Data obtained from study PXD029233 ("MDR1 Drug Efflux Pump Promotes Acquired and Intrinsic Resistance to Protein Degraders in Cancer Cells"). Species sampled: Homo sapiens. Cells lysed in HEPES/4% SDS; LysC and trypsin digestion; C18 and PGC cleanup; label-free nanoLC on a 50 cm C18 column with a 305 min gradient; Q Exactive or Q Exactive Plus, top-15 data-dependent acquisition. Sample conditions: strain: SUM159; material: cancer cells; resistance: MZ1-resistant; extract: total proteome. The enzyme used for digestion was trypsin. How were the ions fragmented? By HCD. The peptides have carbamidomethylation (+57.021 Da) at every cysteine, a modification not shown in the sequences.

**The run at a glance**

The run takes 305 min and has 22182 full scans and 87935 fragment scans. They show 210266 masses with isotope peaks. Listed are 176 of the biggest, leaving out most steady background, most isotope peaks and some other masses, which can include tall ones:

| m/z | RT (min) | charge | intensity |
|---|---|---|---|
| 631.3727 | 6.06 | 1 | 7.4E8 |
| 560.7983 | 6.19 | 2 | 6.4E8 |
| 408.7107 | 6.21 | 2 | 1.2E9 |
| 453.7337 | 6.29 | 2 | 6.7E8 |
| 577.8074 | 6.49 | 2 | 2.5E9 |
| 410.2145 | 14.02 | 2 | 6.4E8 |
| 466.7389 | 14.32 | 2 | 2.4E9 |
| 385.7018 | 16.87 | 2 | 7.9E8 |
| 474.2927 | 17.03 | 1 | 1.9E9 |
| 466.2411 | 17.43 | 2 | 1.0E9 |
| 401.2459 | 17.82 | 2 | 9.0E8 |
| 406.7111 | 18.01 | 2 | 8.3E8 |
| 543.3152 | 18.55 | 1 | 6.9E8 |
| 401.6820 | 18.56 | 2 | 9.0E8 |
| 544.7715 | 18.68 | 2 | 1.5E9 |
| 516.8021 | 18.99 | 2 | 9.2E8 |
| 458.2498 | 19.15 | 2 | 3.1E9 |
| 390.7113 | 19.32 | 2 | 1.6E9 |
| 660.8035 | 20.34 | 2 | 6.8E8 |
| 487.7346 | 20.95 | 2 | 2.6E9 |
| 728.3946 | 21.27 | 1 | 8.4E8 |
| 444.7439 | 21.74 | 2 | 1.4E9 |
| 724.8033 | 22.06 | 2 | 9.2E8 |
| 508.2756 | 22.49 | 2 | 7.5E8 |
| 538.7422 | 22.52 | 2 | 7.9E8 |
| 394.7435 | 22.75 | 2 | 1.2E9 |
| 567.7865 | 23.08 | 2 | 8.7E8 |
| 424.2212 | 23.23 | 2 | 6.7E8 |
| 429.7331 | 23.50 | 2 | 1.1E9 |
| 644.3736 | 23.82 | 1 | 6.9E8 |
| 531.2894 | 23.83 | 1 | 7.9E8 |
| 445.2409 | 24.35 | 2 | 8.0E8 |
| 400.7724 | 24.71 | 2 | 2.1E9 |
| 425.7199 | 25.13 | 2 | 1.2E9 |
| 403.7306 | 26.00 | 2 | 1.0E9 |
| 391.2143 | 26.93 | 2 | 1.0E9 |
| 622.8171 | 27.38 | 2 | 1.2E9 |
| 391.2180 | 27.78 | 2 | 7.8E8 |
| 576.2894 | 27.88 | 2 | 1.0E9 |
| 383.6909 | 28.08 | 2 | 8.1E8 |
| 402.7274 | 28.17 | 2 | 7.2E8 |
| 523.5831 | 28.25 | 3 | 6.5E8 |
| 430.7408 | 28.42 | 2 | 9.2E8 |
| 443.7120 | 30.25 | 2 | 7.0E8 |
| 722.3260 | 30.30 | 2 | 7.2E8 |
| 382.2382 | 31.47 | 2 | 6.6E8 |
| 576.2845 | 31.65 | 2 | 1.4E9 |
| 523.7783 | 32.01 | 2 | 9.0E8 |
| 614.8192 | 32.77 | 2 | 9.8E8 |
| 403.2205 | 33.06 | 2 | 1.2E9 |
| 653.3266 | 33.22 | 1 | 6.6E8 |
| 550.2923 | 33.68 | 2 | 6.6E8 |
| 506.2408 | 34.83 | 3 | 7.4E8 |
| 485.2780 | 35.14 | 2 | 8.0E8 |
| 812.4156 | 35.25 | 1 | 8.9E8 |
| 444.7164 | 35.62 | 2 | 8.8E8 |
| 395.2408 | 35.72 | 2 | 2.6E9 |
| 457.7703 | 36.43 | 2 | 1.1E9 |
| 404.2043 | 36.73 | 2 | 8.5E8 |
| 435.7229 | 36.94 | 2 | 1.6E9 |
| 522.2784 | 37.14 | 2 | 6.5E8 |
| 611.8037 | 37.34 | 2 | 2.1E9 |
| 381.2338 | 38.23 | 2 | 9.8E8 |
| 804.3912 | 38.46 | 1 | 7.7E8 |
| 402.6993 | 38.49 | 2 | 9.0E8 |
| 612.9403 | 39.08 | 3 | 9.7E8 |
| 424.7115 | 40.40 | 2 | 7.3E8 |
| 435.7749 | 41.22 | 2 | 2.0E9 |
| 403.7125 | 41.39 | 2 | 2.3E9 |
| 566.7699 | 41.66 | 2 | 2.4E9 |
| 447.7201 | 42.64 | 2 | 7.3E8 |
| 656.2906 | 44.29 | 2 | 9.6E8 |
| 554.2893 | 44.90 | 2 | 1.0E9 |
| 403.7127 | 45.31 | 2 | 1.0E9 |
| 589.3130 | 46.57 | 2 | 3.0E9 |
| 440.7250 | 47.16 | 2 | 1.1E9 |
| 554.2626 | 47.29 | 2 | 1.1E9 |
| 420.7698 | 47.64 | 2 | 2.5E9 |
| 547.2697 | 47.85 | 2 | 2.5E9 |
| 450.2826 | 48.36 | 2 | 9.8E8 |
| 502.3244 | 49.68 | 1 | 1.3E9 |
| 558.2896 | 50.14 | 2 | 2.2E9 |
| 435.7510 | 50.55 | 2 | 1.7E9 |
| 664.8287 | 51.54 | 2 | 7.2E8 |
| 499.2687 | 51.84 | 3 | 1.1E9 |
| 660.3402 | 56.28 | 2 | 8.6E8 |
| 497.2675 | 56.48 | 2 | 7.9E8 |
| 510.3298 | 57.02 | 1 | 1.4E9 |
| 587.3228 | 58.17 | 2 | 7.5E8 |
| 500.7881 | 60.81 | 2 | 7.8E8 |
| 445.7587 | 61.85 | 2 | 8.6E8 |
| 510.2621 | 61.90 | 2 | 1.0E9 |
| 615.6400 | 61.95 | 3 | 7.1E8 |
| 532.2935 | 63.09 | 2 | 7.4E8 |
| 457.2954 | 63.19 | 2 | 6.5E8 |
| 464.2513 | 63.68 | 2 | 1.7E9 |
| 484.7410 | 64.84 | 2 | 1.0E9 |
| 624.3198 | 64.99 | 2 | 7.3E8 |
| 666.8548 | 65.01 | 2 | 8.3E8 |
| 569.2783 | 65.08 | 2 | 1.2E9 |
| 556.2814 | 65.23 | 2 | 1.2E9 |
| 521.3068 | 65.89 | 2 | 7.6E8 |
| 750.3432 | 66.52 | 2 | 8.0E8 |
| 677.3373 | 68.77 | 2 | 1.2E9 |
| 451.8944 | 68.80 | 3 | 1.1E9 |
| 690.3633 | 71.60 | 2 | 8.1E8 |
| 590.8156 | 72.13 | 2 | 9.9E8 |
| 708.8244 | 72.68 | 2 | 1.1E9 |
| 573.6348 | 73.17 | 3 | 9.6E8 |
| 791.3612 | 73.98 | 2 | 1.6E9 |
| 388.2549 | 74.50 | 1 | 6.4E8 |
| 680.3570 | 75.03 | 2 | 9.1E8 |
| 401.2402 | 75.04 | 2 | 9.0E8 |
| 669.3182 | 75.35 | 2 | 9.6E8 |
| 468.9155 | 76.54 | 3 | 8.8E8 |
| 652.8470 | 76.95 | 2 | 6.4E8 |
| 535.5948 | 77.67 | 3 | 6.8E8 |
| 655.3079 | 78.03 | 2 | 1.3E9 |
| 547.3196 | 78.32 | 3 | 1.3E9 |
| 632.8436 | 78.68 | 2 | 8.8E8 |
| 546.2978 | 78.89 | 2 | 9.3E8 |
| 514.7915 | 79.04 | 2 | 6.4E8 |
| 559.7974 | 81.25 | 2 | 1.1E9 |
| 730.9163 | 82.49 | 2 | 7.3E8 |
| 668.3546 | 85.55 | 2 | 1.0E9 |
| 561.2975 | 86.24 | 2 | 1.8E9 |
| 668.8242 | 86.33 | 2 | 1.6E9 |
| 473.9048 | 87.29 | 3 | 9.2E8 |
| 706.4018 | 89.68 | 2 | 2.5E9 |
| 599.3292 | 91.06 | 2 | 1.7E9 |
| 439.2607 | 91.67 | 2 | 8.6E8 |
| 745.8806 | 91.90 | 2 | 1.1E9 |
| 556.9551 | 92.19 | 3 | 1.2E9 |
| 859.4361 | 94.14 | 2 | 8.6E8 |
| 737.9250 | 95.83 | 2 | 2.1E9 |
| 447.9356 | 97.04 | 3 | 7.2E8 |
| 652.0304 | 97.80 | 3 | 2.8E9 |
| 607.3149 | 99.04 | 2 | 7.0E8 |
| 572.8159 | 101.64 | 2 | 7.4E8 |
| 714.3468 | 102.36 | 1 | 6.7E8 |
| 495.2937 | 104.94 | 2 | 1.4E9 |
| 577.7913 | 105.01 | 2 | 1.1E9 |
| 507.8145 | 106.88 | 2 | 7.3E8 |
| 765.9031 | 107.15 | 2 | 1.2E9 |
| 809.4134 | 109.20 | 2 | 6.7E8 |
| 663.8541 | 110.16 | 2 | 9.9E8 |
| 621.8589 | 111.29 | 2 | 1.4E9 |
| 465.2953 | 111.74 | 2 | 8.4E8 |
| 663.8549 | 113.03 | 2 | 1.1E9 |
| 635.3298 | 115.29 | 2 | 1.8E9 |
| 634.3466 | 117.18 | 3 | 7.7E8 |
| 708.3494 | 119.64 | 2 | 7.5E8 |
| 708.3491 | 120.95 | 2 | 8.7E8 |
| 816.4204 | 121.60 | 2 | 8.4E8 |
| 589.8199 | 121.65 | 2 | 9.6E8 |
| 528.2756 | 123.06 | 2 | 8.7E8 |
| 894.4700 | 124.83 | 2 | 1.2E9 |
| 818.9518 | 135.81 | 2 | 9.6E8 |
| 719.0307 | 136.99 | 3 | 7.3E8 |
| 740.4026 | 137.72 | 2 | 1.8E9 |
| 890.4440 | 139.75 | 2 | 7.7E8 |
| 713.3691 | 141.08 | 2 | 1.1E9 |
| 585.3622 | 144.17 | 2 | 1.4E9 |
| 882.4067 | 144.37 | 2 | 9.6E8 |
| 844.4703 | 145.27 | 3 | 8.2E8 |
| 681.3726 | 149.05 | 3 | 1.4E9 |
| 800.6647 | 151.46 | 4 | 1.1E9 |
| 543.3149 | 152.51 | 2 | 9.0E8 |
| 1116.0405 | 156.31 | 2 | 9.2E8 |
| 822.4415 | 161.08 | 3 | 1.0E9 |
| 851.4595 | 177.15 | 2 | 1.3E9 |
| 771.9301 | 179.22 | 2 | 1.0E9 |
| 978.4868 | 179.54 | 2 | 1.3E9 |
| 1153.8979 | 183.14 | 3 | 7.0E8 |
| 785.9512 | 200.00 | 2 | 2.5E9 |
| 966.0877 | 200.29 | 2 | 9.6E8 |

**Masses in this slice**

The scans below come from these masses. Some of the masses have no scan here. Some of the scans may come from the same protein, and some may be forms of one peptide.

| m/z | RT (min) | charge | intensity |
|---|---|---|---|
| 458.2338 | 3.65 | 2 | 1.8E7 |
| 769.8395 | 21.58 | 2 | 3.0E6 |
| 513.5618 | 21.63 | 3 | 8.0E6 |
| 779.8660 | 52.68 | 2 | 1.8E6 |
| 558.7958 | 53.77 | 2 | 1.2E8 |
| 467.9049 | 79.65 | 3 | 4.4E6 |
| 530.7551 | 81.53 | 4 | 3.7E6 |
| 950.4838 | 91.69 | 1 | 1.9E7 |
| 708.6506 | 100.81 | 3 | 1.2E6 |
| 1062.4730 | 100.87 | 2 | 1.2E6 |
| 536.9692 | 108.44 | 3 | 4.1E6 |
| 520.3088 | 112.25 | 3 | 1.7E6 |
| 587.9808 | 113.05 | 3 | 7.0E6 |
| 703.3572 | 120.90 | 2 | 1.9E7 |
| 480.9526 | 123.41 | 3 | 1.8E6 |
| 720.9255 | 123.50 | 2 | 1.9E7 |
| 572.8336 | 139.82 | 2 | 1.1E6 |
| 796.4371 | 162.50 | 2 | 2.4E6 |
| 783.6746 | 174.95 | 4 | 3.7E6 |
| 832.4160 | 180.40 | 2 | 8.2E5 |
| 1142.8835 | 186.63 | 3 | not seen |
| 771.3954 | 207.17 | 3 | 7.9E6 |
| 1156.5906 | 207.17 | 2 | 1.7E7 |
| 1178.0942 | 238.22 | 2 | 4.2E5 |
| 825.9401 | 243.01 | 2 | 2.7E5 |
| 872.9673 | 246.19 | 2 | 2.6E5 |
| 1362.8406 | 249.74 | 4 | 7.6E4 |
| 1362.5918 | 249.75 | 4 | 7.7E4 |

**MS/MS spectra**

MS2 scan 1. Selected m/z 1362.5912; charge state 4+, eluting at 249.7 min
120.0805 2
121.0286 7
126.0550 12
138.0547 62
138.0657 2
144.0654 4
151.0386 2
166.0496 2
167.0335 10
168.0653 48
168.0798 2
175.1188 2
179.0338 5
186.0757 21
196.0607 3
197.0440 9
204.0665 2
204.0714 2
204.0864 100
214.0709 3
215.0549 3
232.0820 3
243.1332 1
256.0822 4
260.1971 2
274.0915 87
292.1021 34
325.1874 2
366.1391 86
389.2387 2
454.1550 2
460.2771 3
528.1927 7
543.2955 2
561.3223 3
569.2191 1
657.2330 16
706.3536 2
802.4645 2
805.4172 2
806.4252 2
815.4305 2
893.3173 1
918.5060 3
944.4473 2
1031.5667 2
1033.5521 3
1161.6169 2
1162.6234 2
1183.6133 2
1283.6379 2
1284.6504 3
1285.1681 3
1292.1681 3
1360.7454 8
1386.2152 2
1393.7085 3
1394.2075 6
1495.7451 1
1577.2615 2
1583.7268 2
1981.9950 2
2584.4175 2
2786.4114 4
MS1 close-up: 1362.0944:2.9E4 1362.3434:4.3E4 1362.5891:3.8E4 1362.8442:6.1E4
Candidate peptides:
  FAPNIYVLDYLNETQQLTAELK with an N-glycan of about 2864 Da, composition not settled	90%
Protein: Alpha-2-macroglobulin (A2M, Q7SIH1, Bos taurus), a common contaminant
Matched peaks: 204.0864 (HexNAc oxonium), 366.1391 (HexHexNAc oxonium), 138.0547 (HexNAc fragment oxonium), 168.0653 (HexNAc-2H2O oxonium), 186.0757 (HexNAc-H2O oxonium), 528.1927 (Hex2HexNAc oxonium), 1394.2075 (Y1++ iso1), 144.0654 (HexNAc fragment oxonium), 2786.4114 (Y1), 561.3223 (y5), 1393.7085 (Y1++), 1033.5521 (b9), 1292.1681 (Y0++), 460.2771 (y4), 918.5060 (b8), 260.1971 (y2), 389.2387 (y3), 802.4645 (y7), 1031.5667 (y9), 120.0805 (immonium F), 543.2955 (b5), 706.3536 (b6), 805.4172 (b7), 806.4252 (b7 iso1), 325.1874 (PNI internal), 243.1332 (EL internal)

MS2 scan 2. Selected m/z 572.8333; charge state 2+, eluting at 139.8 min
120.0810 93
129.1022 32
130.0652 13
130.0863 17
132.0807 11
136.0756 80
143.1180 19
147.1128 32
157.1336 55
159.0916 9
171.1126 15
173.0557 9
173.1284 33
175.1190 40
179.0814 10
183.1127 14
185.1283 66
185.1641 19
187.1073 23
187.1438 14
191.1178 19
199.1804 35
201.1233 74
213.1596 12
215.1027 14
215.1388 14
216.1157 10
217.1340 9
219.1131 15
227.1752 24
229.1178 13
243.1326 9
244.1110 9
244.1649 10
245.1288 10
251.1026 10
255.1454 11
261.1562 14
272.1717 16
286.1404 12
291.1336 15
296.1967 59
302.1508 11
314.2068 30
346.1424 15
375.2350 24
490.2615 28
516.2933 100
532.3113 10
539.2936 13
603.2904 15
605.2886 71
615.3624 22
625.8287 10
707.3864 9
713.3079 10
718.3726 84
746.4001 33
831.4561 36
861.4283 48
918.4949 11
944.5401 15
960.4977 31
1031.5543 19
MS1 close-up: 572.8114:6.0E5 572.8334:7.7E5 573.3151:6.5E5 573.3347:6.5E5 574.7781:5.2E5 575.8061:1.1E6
Candidate peptides:
  LSLLLN(+0.98)DISR	99%
Protein: Pachytene checkpoint protein 2 homolog (TRIP13, Q15645)
Matched peaks: 516.2933 (y9++), 718.3726 (y6), 201.1233 (b2), 605.2886 (y5), 296.1967 (b3-H2O), 175.1190 (y1), 831.4561 (y7), 173.1284 (a2), 314.2068 (b3), 490.2615 (y4), 375.2350 (y3), 944.5401 (y8), 183.1127 (b2-H2O)

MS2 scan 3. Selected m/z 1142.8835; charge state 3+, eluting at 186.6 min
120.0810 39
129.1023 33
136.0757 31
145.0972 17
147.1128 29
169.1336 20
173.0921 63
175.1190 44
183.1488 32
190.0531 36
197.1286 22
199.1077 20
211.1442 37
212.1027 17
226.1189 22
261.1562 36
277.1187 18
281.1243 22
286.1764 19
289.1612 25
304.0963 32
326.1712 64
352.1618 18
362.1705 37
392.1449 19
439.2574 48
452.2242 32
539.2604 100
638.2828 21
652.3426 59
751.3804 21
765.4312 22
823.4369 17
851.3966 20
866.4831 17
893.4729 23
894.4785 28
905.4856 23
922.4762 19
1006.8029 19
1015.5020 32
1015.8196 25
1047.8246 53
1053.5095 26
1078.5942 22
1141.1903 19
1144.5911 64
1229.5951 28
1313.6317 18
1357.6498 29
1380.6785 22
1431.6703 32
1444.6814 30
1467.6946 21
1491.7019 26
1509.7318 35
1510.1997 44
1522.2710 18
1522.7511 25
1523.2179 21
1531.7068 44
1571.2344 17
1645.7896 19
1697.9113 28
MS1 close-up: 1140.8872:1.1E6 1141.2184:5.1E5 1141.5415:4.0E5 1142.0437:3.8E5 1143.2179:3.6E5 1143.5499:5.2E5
Candidate peptides:
  TALPTSGSS(+79.97)AGELELLAGEVPARSPGAFDM(+15.99)SGVR	10%
  TALPTSGS(+79.97)SAGELELLAGEVPARSPGAFDM(+15.99)SGVR	10%
  TALPTS(+79.97)GSSAGELELLAGEVPARSPGAFDM(+15.99)SGVR	10%
  TALPTSGSSAGELELLAGEVPARSPGAFDM(+15.99)S(+79.97)GVR	5%
These differ only in where the modification sits.
Protein: Epsin-1 (EPN1, Q9Y6I3), if the peptide is right
Matched peaks for the leading candidate: 1144.5911 (y22++), 173.0921 (b2), 1047.8246 (y31+++), 175.1190 (y1), 120.0810 (immonium F), 1431.6703 (b29++), 286.1764 (b3), 145.0972 (a2), 1571.2344 (y31++)

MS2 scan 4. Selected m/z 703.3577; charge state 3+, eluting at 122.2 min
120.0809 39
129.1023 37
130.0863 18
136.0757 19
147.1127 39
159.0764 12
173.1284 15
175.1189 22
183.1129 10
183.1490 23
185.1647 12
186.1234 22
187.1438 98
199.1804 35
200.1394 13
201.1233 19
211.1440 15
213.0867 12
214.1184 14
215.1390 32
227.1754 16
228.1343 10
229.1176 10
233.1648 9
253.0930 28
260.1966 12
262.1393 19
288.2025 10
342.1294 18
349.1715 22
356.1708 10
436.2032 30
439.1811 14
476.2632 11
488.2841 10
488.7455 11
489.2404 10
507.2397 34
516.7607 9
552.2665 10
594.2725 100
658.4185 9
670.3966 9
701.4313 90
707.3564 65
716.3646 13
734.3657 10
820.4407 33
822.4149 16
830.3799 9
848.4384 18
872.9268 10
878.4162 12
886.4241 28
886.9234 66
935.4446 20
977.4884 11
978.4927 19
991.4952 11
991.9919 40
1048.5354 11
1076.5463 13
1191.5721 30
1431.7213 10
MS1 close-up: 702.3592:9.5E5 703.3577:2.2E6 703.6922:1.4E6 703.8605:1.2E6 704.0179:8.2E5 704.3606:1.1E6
Candidate peptides:
  RLTDLASQM(+15.99)AEM(+15.99)QLAELR	70%
Protein: SPATS2-like protein (SPATS2L, Q9NUQ6), if the peptide is right
Matched peaks: 175.1189 (y1), 186.1234 (b3++), 1076.5463 (y9), 488.2841 (y4), 288.2025 (y2), 516.7607 (b9++)

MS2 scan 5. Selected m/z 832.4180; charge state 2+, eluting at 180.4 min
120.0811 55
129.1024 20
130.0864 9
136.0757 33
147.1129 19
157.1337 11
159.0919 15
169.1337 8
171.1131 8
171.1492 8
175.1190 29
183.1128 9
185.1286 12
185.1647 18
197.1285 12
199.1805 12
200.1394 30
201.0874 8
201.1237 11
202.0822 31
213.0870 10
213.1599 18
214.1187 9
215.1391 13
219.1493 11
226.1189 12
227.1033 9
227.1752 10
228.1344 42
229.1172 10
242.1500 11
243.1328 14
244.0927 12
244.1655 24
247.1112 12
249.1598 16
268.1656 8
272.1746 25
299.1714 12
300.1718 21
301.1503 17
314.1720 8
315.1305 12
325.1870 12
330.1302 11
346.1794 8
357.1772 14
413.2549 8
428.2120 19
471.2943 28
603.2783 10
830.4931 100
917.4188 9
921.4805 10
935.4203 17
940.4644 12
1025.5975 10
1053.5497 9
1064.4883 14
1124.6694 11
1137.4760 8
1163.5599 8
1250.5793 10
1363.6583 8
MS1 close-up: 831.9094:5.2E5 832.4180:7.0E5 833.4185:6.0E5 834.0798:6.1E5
Candidate peptides:
  SNVIDSM(+15.99)LFVFGYR	90%
Protein: Structural maintenance of chromosomes protein 4 (SMC4, Q9NTJ3)
Matched peaks: 120.0811 (immonium F), 136.0757 (immonium Y), 202.0822 (b2), 175.1190 (y1), 301.1503 (b3), 1250.5793 (y10), 1363.6583 (y11)

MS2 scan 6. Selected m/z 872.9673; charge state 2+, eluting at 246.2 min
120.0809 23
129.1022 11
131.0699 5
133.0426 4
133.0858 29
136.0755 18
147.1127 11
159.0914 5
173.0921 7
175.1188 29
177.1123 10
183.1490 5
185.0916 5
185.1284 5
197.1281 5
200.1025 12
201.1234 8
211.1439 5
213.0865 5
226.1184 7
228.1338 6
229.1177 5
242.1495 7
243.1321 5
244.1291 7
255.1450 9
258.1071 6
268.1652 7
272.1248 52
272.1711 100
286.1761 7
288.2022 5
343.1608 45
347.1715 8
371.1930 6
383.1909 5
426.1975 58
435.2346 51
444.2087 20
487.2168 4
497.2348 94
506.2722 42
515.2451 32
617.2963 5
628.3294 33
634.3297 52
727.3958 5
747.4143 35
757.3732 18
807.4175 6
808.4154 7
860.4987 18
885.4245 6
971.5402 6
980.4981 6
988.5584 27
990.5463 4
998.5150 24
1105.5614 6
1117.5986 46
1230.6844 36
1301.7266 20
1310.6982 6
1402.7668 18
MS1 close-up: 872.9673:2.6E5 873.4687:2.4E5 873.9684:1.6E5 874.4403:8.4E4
Candidate peptides:
  (+43.01)-DLATALEQLLQAYPR	85%
Protein: BH3-interacting domain death agonist (BID, P55957)
Matched peaks: 272.1711 (y2), 497.2348 (b5-H2O), 426.1975 (b4-H2O), 272.1248 (b2), 634.3297 (y5), 435.2346 (y3), 1117.5986 (y9), 343.1608 (b3), 506.2722 (y4), 1230.6844 (y10), 747.4143 (y6), 628.3294 (b6), 515.2451 (b5), 175.1188 (y1), 988.5584 (y8), 998.5150 (b9), 444.2087 (b4), 1301.7266 (y11), 860.4987 (y7), 136.0755 (immonium Y), 1402.7668 (y12), 757.3732 (b7), 200.1025 (QA internal), 255.1450 (y2-NH3), 268.1652 (LAT-H2O internal), 244.1291 (a2), 173.0921 (AT internal), 242.1495 (QL internal), 286.1761 (LAT internal), 1310.6982 (b12), 258.1071 (EQ internal), 980.4981 (b9-H2O), 885.4245 (b8), 371.1930 (LEQ internal), 185.1284 (LA internal), 243.1321 (LE internal)

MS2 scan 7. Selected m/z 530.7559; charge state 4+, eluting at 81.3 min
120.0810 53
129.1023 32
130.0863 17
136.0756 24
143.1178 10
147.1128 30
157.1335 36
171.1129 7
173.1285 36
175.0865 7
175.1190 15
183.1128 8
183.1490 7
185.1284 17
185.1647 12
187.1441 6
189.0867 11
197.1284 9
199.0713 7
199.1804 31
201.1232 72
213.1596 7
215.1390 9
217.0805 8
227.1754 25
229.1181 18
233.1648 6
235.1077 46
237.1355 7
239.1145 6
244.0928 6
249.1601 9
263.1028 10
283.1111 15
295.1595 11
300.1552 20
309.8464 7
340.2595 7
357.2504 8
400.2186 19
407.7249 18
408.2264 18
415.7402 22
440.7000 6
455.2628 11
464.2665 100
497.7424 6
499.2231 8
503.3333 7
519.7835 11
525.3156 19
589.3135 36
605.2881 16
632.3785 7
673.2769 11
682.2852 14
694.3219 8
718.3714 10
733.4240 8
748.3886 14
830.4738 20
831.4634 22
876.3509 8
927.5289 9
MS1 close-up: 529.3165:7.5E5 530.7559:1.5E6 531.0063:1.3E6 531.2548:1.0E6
Candidate peptides:
  DFVHFDDTSEPPTETVRK	99%
Protein: Alpha-2-macroglobulin (A2M, Q7SIH1, Bos taurus), a common contaminant
Matched peaks: 464.2665 (y8++), 120.0810 (immonium F), 235.1077 (a2), 129.1023 (y1-H2O), 147.1128 (y1), 415.7402 (y7++), 830.4738 (y7), 130.0863 (y1-NH3), 519.7835 (y9-H2O++), 455.2628 (y8-H2O++), 263.1028 (b2), 927.5289 (y8), 733.4240 (y6), 876.3509 (b7), 309.8464 (y8+++), 632.3785 (y5), 503.3333 (y4)

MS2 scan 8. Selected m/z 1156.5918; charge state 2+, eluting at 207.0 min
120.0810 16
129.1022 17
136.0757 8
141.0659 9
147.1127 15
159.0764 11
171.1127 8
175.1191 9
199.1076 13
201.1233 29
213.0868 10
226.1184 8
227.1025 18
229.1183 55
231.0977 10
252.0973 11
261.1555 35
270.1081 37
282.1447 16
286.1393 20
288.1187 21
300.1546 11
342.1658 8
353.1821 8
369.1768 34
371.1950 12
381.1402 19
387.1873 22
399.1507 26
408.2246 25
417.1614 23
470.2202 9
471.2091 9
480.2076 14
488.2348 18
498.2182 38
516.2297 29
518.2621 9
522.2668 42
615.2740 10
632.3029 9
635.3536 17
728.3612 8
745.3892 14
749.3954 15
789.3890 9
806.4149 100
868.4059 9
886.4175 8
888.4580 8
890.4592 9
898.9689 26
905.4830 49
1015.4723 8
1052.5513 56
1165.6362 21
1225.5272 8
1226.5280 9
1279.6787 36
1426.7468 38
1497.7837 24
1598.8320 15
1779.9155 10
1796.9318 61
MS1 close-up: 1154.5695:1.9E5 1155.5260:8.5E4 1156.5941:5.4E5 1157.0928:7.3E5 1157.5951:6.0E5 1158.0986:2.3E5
Candidate peptides:
  VEGTEPTTAFNLFVGNLNFNK	90%
Protein: Nucleolin (NCL, P19338)
Matched peaks: 806.4149 (y7), 1796.9318 (y16), 1052.5513 (y9), 229.1183 (b2), 905.4830 (y8), 522.2668 (y4), 1426.7468 (y12), 498.2182 (b5-H2O), 270.1081 (EGT-H2O internal), 1279.6787 (y11), 261.1555 (y2), 369.1768 (b4-H2O), 516.2297 (b5), 201.1233 (a2), 898.9689 (y16++), 408.2246 (y3), 1497.7837 (y13), 417.1614 (EGTE internal), 387.1873 (b4), 288.1187 (EGT internal), 1165.6362 (y10), 286.1393 (b3), 227.1025 (EP internal), 488.2348 (a5), 635.3536 (y5), 129.1022 (y1-H2O), 282.1447 (PTT-H2O internal), 120.0810 (immonium F), 1598.8320 (y14), 147.1127 (y1), 749.3954 (y6), 199.1076 (PT internal), 371.1950 (PTTA internal), 300.1546 (PTT internal), 159.0764 (GT internal), 231.0977 (TE internal), 213.0868 (TE-H2O internal), 1779.9155 (y16-NH3), 789.3890 (y7-NH3), 632.3029 (PTTAFN internal), 141.0659 (GT-H2O internal), 868.4059 (b9-H2O), 518.2621 (PTTAF internal), 890.4592 (y16-NH3++), 888.4580 (y8-NH3), 886.4175 (b9), 171.1127 (PT-CO internal), 1015.4723 (b10-H2O)

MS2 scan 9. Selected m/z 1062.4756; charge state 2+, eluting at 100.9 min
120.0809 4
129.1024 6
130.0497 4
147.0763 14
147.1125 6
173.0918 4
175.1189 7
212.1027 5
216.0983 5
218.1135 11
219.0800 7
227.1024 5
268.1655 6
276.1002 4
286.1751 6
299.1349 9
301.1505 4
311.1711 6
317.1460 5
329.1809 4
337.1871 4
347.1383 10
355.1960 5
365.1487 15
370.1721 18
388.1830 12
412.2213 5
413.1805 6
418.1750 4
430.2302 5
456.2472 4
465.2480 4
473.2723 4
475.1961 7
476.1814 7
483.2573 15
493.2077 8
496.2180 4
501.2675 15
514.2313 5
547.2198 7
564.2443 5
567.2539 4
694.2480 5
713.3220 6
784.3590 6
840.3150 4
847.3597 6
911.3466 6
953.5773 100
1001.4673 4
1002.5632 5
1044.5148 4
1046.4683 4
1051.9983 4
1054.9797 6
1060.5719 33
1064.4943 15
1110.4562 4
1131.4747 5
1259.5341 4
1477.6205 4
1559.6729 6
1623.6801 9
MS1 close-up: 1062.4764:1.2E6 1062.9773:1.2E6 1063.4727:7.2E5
Candidate peptides:
  ISQTAPEWTAQAM(+15.99)EAQM(+15.99)AQ	99%
Protein: COP9 signalosome complex subunit 4 (COPS4, Q9BT78)
Matched peaks: 365.1487 (y3), 501.2675 (b5), 483.2573 (b5-H2O), 147.0763 (y1), 388.1830 (SQTA internal), 218.1135 (y2), 347.1383 (y3-H2O), 1623.6801 (y14), 299.1349 (SQT-H2O internal), 493.2077 (y4), 476.1814 (y4-NH3), 475.1961 (y4-H2O), 547.2198 (y5-NH3), 413.1805 (PEW internal), 713.3220 (PEWTAQ internal), 1559.6729 (y14-CH4SO), 847.3597 (y8-CH4SO), 311.1711 (b3-H2O), 412.2213 (b4-H2O), 430.2302 (b4), 317.1460 (SQT internal), 564.2443 (y5), 514.2313 (PEWT internal), 329.1809 (b3), 473.2723 (a5), 418.1750 (AQAM(+15.99) internal), 840.3150 (y7), 301.1505 (y3-CH4SO), 130.0497 (y1-NH3), 1110.4562 (y10)

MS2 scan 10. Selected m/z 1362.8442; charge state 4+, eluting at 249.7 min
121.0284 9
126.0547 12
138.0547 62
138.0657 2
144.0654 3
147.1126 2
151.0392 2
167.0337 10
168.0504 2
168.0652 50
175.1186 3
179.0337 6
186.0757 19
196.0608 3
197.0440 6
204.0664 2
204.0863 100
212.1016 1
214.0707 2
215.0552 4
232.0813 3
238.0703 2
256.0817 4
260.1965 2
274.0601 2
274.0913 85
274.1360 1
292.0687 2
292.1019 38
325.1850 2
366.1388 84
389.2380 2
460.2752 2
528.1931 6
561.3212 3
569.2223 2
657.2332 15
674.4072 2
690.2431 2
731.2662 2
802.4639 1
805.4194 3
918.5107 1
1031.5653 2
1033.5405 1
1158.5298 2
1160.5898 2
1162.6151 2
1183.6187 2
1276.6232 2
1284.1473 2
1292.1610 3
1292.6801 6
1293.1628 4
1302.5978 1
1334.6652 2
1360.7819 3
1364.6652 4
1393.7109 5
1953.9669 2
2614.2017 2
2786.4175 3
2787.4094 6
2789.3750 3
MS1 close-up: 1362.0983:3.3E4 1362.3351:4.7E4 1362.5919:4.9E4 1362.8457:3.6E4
Candidate peptides:
  FAPNIYVLDYLNETQQLTAELK carrying about 2864 Da of N-glycan of unsettled composition, taking the precursor as the M+1 isotope peak	90%
Protein: Alpha-2-macroglobulin (A2M, Q7SIH1, Bos taurus), a common contaminant
Matched peaks: 204.0863 (HexNAc oxonium), 366.1388 (HexHexNAc oxonium), 138.0547 (HexNAc fragment oxonium), 168.0652 (HexNAc-2H2O oxonium), 186.0757 (HexNAc-H2O oxonium), 528.1931 (Hex2HexNAc oxonium), 2787.4094 (Y1 iso1), 1393.7109 (Y1++), 1292.1610 (Y0++), 2786.4175 (Y1), 144.0654 (HexNAc fragment oxonium), 805.4194 (b7), 561.3212 (y5), 260.1965 (y2), 460.2752 (y4), 1031.5653 (y9), 147.1126 (y1), 325.1850 (PNI internal), 674.4072 (y6), 389.2380 (y3), 212.1016 (PN internal), 802.4639 (y7), 918.5107 (b8), 1033.5405 (b9)

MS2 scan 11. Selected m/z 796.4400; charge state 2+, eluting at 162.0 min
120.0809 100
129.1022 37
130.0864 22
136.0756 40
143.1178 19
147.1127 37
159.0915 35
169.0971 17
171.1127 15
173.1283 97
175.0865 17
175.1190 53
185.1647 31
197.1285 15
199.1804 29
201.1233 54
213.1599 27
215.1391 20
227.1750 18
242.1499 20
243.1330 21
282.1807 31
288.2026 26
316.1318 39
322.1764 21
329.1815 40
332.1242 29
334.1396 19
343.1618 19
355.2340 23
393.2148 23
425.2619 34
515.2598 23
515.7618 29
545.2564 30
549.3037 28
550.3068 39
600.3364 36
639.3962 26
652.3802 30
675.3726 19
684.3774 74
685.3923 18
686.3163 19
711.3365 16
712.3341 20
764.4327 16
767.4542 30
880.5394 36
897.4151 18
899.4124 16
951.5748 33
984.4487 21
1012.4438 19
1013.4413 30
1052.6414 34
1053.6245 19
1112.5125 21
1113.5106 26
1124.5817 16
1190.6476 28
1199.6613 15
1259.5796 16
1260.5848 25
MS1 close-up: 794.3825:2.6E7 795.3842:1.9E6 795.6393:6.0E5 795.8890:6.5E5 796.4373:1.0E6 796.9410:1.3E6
Candidate peptides:
  (-17.03)-QLPAM(+15.99)TALQTLHLR	99%
Protein: Protein flightless-1 homolog (FLII, Q13045)
Matched peaks: 684.3774 (y12++), 175.1190 (y1), 316.1318 (PAM(+15.99) internal), 600.3364 (y10++), 880.5394 (y7), 425.2619 (y3), 951.5748 (y8), 282.1807 (LPA internal), 652.3802 (y12-CH4SO++), 767.4542 (y6), 639.3962 (y5), 288.2026 (y2), 393.2148 (b4), 322.1764 (b3), 712.3341 (b7), 675.3726 (y12-H2O++), 764.4327 (precursor-CH4SO++), 197.1285 (a2), 1199.6613 (y10)

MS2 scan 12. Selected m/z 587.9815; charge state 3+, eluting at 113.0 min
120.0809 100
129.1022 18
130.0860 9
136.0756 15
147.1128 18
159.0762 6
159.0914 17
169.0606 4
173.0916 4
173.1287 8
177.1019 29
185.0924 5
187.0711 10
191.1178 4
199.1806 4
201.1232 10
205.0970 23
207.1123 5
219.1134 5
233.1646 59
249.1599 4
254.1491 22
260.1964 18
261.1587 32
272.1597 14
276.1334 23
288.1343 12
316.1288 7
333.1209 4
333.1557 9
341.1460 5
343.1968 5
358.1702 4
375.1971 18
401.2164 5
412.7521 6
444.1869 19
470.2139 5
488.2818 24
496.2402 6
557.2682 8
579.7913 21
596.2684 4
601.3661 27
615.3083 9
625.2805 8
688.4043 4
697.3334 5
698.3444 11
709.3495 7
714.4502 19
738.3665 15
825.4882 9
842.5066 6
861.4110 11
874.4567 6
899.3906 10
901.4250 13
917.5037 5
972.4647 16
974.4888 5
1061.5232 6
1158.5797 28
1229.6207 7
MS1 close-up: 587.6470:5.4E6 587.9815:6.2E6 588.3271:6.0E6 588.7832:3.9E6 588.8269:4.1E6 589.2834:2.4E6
Candidate peptides: unassigned
A peptide near this m/z would explain some peaks: GFAYIEFSDK, 2+, precursor 588.78. Ions: 147.1128 (y1), 205.0970 (b2), 276.1334 (b3), 496.2402 (y4), 625.2805 (y5), 738.3665 (y6), 901.4250 (y7), 972.4647 (y8)

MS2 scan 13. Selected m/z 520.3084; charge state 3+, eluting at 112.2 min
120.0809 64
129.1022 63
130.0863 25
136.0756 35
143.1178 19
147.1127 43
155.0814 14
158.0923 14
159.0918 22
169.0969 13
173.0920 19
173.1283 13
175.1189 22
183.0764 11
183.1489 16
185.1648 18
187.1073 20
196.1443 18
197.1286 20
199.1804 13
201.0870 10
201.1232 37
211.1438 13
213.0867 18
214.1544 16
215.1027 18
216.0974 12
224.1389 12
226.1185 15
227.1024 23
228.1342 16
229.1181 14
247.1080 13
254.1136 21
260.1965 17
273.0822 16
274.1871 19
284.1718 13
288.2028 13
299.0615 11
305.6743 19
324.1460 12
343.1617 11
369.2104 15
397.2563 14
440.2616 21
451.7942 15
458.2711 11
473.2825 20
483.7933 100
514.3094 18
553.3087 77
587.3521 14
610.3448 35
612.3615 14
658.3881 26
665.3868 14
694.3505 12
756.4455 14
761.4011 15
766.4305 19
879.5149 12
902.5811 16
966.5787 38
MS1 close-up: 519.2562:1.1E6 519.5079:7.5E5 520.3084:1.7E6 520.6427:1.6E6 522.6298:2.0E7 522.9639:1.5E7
Candidate peptides:
  QLVLPELGVHGQLR	99%
Protein: Adenylyltransferase and sulfurtransferase MOCS3 (MOCS3, O95396)
Matched peaks: 553.3087 (y10++), 610.3448 (y5), 175.1189 (y1), 440.2616 (y8++), 473.2825 (y4), 305.6743 (y5++), 766.4305 (y7), 214.1544 (a2), 158.0923 (y1-NH3), 288.2028 (y2), 224.1389 (b2-H2O), 879.5149 (y8)

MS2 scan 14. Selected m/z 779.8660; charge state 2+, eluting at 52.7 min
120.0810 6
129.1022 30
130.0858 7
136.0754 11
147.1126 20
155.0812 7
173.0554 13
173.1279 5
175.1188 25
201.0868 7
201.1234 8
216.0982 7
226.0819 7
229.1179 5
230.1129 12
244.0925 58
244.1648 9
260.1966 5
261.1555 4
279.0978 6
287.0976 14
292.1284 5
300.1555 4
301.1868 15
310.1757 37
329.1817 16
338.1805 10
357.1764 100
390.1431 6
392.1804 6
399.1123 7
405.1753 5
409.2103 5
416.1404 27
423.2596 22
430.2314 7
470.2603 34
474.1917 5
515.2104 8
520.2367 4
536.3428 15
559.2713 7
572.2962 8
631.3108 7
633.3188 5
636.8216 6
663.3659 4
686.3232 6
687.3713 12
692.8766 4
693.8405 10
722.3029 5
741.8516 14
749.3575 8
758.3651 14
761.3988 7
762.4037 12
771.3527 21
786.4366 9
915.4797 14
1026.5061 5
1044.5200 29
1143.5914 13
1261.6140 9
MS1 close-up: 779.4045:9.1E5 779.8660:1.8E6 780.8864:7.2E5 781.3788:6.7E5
Candidate peptides:
  (+43.01)-ENEVEEVKEEGPK	90%
Protein: SERPINE1 mRNA-binding protein 1 (SERBP1, Q8NC51)
Matched peaks: 129.1022 (y1-H2O), 1044.5200 (y9), 416.1404 (b3), 771.3527 (precursor-NH3++), 147.1126 (y1), 301.1868 (y3), 287.0976 (b2), 915.4797 (y8), 1143.5914 (y10), 173.0554 (b1), 687.3713 (y6), 693.8405 (y12++), 786.4366 (y7), 244.1648 (y2), 515.2104 (b4), 572.2962 (y10++), 430.2314 (y4), 130.0858 (y1-NH3), 559.2713 (y5), 399.1123 (b3-NH3), 636.8216 (y11++), 1026.5061 (y9-H2O)

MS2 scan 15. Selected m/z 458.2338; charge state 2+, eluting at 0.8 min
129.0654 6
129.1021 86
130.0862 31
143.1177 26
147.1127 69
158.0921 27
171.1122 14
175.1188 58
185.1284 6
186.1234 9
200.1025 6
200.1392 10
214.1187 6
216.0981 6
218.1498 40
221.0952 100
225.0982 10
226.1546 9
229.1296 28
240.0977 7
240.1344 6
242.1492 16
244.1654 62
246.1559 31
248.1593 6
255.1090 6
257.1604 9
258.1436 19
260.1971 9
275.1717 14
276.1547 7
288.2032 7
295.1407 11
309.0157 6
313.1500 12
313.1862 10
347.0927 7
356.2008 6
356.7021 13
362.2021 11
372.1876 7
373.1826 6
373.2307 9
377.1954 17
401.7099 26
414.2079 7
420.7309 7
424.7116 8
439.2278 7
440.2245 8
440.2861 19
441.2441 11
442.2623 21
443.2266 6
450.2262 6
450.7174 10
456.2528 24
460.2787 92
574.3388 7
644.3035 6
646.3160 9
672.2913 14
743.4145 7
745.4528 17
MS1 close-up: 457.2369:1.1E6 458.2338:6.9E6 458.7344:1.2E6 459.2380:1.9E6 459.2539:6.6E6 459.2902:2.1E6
Candidate peptides:
  AGKN(+0.98)QGDPK	95%
Protein: Nucleolin (NCL, P19338)
Matched peaks: 129.1021 (y1-H2O), 147.1127 (y1), 244.1654 (y2), 130.0862 (y1-NH3), 672.2913 (b7), 226.1546 (y2-H2O), 257.1604 (b3), 372.1876 (b4), 240.1344 (b3-NH3), 129.0654 (b2), 644.3035 (a7)

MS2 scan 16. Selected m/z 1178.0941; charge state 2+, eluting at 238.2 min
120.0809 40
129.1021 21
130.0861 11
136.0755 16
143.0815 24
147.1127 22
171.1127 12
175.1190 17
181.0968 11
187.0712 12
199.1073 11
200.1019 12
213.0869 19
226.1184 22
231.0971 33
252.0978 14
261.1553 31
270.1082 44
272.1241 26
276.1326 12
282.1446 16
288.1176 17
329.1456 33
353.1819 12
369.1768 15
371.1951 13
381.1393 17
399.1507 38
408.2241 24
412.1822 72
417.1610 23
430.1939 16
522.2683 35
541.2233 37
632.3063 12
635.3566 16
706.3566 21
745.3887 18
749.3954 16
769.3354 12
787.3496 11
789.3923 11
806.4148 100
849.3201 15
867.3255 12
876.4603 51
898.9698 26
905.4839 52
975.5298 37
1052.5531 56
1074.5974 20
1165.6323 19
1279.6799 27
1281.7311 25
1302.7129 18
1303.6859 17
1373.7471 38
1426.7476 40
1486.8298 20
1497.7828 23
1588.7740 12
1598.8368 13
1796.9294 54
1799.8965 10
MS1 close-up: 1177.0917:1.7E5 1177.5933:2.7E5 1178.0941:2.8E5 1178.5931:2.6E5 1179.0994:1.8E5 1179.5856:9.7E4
Against scan 8, this peptide measures about 43.00 Da heavier. Shared peaks include that scan's y9, y10, y11, y12, y13, y14, y16 and y16++. Moved by the same mass: that scan's b2 to 272.1241, b3 to 329.1456, b4 to 430.1939.
Candidate peptides:
  (+43.01)-VEGTEPTTAFNLFVGNLNFNK	85%
Protein: Nucleolin (NCL, P19338)
Matched peaks: 806.4148 (y7), 412.1822 (b4-H2O), 1052.5531 (y9), 1796.9294 (y16), 905.4839 (y8), 270.1082 (EGT-H2O internal), 120.0809 (immonium F), 1426.7476 (y12), 541.2233 (b5-H2O), 522.2683 (y4), 329.1456 (b3), 231.0971 (TE internal), 261.1553 (y2), 1279.6799 (y11), 898.9698 (y16++), 272.1241 (b2), 408.2241 (y3), 143.0815 (b1), 417.1610 (EGTE internal), 1497.7828 (y13), 147.1127 (y1), 129.1021 (y1-H2O), 213.0869 (TE-H2O internal), 1165.6323 (y10), 288.1176 (EGT internal), 749.3954 (y6), 635.3566 (y5), 430.1939 (b4), 1598.8368 (y14), 371.1951 (PTTA internal), 187.0712 (EG internal), 171.1127 (PT-CO internal), 1588.7740 (b15-H2O), 632.3063 (PTTAFN internal), 130.0861 (y1-NH3), 181.0968 (PT-H2O internal), 199.1073 (PT internal), 789.3923 (y7-NH3)

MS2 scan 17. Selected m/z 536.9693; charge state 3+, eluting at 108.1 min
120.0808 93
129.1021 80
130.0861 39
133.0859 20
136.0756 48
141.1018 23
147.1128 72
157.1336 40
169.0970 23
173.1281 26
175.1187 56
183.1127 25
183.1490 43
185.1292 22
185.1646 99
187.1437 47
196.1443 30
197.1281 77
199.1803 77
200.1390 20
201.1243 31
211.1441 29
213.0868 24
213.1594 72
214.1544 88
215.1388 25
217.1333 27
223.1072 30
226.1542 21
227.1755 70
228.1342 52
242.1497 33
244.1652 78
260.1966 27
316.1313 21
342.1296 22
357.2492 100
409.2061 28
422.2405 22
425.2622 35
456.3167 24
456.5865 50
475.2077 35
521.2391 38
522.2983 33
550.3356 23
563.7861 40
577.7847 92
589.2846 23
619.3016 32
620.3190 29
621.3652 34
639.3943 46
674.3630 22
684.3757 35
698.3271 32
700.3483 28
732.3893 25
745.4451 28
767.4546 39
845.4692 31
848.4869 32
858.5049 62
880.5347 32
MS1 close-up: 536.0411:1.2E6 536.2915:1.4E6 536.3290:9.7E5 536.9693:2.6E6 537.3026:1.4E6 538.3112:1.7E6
Compared with scan 11, the neutral mass is about 17.02 Da heavier. The peaks in common include that scan's y1, y3, y5, y6, y7 and y12++.
Candidate peptides:
  QLPAM(+15.99)TALQTLHLR	90%
Protein: Protein flightless-1 homolog (FLII, Q13045)
Matched peaks: 214.1544 (a2), 175.1187 (y1), 456.5865 (y12+++), 639.3943 (y5), 767.4546 (y6), 425.2622 (y3), 684.3757 (y12++), 242.1497 (b2), 880.5347 (y7)

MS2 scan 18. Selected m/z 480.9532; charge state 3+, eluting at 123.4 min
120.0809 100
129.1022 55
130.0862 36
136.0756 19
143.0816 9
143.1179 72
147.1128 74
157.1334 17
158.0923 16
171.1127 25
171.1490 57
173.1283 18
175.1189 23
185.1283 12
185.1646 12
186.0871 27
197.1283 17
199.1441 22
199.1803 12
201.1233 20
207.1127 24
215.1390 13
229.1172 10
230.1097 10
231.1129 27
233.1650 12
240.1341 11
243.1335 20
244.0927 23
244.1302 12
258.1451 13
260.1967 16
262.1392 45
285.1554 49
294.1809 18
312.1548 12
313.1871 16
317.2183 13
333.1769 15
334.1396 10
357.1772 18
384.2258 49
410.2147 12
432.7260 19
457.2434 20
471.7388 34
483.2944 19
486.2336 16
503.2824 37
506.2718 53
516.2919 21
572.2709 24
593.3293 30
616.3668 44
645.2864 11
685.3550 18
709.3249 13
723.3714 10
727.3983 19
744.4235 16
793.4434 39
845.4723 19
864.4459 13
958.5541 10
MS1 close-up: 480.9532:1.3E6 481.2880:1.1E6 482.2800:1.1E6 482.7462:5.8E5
Candidate peptides:
  VVNAVLTQIDQIK	99%
Protein: Pachytene checkpoint protein 2 homolog (TRIP13, Q15645)
Matched peaks: 147.1128 (y1), 171.1490 (a2), 129.1022 (y1-H2O), 285.1554 (VNA internal), 384.2258 (b4), 616.3668 (y5), 503.2824 (y4), 130.0862 (y1-NH3), 199.1441 (b2), 483.2944 (b5), 845.4723 (y7), 727.3983 (y6-NH3), 357.1772 (QID internal), 260.1967 (y2), 744.4235 (y6), 313.1871 (b3), 958.5541 (y8)

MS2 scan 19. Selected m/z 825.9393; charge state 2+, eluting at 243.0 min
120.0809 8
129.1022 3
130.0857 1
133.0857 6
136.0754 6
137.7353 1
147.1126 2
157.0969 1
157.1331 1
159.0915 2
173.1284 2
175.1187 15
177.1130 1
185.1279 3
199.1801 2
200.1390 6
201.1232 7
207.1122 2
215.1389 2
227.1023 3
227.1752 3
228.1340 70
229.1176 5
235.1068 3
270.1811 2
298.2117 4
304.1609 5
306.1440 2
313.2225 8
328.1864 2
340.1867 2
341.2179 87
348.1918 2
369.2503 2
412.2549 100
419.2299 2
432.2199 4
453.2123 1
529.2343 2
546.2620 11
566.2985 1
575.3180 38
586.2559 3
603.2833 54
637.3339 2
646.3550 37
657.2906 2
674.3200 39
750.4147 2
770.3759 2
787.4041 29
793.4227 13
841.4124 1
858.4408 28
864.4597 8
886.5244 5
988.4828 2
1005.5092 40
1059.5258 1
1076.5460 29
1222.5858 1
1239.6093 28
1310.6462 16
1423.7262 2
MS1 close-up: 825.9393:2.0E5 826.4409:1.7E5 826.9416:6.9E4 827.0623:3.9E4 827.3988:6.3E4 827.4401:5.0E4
Candidate peptides:
  (+43.01)-ALLAYAFALAGNQER	90%
Protein: Alpha-2-macroglobulin (A2M, Q7SIH1, Bos taurus), a common contaminant
Matched peaks: 412.2549 (b4), 341.2179 (b3), 228.1340 (b2), 603.2833 (y5), 1005.5092 (y9), 674.3200 (y6), 575.3180 (b5), 646.3550 (b6), 1076.5460 (y10), 787.4041 (y7), 858.4408 (y8), 1239.6093 (y11), 1310.6462 (y12), 175.1187 (y1), 793.4227 (b7), 546.2620 (y4), 313.2225 (a3), 864.4597 (b8), 120.0809 (immonium F), 136.0754 (immonium Y), 200.1390 (a2), 304.1609 (y2), 432.2199 (y3), 298.2117 (LLA internal), 227.1752 (LL internal), 586.2559 (y5-NH3), 185.1279 (LA internal), 235.1068 (AY internal), 657.2906 (y6-NH3), 348.1918 (LAY internal), 199.1801 (LL-CO internal), 419.2299 (LAYA internal), 306.1440 (AYA internal), 988.4828 (y9-NH3), 529.2343 (y4-NH3), 770.3759 (y7-NH3), 1423.7262 (y13), 207.1122 (AY-CO internal), 841.4124 (y8-NH3), 1059.5258 (y10-NH3), 453.2123 (AYAF internal), 157.1331 (LA-CO internal), 1222.5858 (y11-NH3)

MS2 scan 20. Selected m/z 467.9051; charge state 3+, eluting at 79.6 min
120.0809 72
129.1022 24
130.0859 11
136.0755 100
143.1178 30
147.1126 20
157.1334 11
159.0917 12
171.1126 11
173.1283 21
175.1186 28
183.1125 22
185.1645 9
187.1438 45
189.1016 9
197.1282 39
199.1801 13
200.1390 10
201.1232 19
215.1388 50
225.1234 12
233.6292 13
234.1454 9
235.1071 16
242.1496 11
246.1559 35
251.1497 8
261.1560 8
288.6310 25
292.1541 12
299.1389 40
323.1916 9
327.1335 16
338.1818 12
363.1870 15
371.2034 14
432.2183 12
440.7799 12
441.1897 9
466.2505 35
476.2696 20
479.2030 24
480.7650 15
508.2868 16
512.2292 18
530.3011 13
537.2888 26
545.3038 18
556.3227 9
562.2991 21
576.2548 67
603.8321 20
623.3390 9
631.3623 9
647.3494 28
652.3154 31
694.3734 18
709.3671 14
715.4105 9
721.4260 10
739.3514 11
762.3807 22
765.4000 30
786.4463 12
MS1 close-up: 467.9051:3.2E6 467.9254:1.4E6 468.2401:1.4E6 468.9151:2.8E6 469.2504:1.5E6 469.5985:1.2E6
Candidate peptides:
  ELSIHFVPGSCR	90%
Protein: Methionine adenosyltransferase 2 subunit beta (MAT2B, Q9NZL9)
Matched peaks: 120.0809 (immonium F), 576.2548 (y5), 215.1388 (a2), 175.1186 (y1), 288.6310 (y5++), 479.2030 (y4), 562.2991 (b5-H2O), 709.3671 (b6-H2O), 225.1234 (b2-H2O), 338.1818 (SIH internal)
Probable co-eluting peptide: EIAFLSEK, 2+, precursor 468.76. Ions: 147.1126 (y1), 363.1870 (y3), 476.2696 (y4), 623.3390 (y5), 694.3734 (y6)

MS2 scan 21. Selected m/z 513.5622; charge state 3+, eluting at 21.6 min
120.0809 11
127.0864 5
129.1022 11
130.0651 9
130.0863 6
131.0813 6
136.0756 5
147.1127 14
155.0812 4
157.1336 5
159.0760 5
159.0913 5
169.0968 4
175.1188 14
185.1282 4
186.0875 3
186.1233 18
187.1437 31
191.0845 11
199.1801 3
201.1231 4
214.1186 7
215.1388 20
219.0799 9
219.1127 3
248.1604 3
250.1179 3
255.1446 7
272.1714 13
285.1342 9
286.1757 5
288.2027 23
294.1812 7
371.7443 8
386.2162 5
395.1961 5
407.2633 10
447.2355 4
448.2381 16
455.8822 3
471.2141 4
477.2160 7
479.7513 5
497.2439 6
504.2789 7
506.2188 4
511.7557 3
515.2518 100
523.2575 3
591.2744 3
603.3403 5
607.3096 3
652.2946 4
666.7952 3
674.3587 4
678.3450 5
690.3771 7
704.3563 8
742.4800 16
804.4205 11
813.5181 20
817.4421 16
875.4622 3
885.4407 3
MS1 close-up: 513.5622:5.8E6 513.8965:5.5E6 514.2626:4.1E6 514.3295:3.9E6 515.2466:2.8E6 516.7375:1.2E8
Candidate peptides:
  GTFHWSGNEQM(+15.99)TK	90%
Protein: Methionine adenosyltransferase 2 subunit beta (MAT2B, Q9NZL9)
Matched peaks: 147.1127 (y1), 129.1022 (y1-H2O), 120.0809 (immonium F), 130.0863 (y1-NH3), 131.0813 (a2), 395.1961 (y3), 159.0760 (b2), 159.0913 (immonium W), 652.2946 (y5), 523.2575 (y4), 248.1604 (y2)

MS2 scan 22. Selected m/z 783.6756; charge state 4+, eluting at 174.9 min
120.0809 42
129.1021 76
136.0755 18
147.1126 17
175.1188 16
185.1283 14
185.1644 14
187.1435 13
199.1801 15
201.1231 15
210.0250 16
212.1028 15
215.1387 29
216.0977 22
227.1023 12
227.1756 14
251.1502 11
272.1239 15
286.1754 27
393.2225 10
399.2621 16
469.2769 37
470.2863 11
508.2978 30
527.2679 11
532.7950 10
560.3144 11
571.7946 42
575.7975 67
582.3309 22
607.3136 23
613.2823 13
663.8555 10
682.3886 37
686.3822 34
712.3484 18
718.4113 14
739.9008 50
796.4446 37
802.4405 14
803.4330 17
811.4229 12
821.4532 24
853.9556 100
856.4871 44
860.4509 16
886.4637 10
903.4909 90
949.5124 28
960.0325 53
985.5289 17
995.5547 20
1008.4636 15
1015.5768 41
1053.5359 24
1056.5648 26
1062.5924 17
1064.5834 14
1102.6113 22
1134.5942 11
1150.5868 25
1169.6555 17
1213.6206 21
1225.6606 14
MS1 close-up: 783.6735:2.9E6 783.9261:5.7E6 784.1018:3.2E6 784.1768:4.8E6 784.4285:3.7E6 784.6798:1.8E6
Candidate peptides:
  KTPESFLGPNAALVDLDSLVSRPGPTPPGAK	90%
Protein: Epsin-1 (EPN1, Q9Y6I3)
Matched peaks: 853.9556 (y17++), 903.4909 (y18++), 129.1021 (y1-H2O), 960.0325 (y19++), 739.9008 (y15++), 120.0809 (immonium F), 571.7946 (b11++), 682.3886 (y14++), 469.2769 (y5), 796.4446 (y16++), 1053.5359 (b10-H2O), 821.4532 (y9), 607.3136 (b12++), 582.3309 (y12++), 1213.6206 (b12), 995.5547 (y20++), 803.4330 (b7), 147.1126 (y1), 860.4509 (b8), 201.1231 (y2-NH3), 212.1028 (PN internal), 1064.5834 (y11), 185.1283 (AL internal), 227.1023 (PE internal), 527.2679 (b10-H2O++), 532.7950 (y11++), 663.8555 (b13++)

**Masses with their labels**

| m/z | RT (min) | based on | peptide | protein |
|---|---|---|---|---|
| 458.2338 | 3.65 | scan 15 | AGKN(+0.98)QGDPK | NCL |
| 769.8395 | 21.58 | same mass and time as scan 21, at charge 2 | GTFHWSGNEQM(+15.99)TK | MAT2B |
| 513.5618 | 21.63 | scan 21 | GTFHWSGNEQM(+15.99)TK | MAT2B |
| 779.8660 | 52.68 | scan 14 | (+43.01)-ENEVEEVKEEGPK | SERBP1 |
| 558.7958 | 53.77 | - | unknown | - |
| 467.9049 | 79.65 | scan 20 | ELSIHFVPGSCR | MAT2B |
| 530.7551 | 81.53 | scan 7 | DFVHFDDTSEPPTETVRK | A2M of Bos taurus, a contaminant |
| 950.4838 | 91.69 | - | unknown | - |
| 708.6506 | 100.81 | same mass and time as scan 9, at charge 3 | ISQTAPEWTAQAM(+15.99)EAQM(+15.99)AQ | COPS4 |
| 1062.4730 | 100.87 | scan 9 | ISQTAPEWTAQAM(+15.99)EAQM(+15.99)AQ | COPS4 |
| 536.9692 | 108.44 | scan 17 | QLPAM(+15.99)TALQTLHLR | FLII |
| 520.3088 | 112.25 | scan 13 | QLVLPELGVHGQLR | MOCS3 |
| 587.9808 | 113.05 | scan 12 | unknown | - |
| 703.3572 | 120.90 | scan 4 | RLTDLASQM(+15.99)AEM(+15.99)QLAELR (uncertain) | SPATS2L, if the peptide is right |
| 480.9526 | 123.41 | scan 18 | VVNAVLTQIDQIK | TRIP13 |
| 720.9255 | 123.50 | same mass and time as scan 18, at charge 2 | VVNAVLTQIDQIK | TRIP13 |
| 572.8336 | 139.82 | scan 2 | LSLLLN(+0.98)DISR | TRIP13 |
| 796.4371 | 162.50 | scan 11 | (-17.03)-QLPAM(+15.99)TALQTLHLR | FLII |
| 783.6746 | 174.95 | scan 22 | KTPESFLGPNAALVDLDSLVSRPGPTPPGAK | EPN1 |
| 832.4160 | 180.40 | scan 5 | SNVIDSM(+15.99)LFVFGYR | SMC4 |
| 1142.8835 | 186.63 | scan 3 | TALPTSGSS(+79.97)AGELELLAGEVPARSPGAFDM(+15.99)SGVR (only a guess) | EPN1, if the peptide is right |
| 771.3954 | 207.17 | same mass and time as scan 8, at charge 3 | VEGTEPTTAFNLFVGNLNFNK | NCL |
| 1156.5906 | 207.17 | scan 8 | VEGTEPTTAFNLFVGNLNFNK | NCL |
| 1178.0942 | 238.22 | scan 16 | (+43.01)-VEGTEPTTAFNLFVGNLNFNK | NCL |
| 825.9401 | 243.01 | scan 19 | (+43.01)-ALLAYAFALAGNQER | A2M of Bos taurus, a contaminant |
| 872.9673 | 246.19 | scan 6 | (+43.01)-DLATALEQLLQAYPR | BID |
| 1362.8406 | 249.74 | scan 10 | FAPNIYVLDYLNETQQLTAELK carrying about 2864 Da of N-glycan of unsettled composition, taking the precursor as the M+1 isotope peak | A2M of Bos taurus, a contaminant |
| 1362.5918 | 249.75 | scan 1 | FAPNIYVLDYLNETQQLTAELK carrying about 2864 Da of N-glycan of unsettled composition | A2M of Bos taurus, a contaminant |

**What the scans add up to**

- Scans 1, 7, 10 and 19: 3 peptides of Alpha-2-macroglobulin (A2M, Q7SIH1, Bos taurus), a common contaminant. These scans cover residues 718-735, 1017-1038 and 1185-1199 of its 1510 residues.
- Scans 2 and 18: 2 peptides of Pachytene checkpoint protein 2 homolog (TRIP13, Q15645). These scans cover residues 276-288 and 369-378 of its 432 residues.
- Scans 8, 15 and 16: 2 peptides of Nucleolin (NCL, P19338). These scans cover residues 7-15 and 298-318 of its 710 residues.
- Scans 20 and 21: 2 peptides of Methionine adenosyltransferase 2 subunit beta (MAT2B, Q9NZL9). These scans cover residues 7-18 and 246-258 of its 334 residues.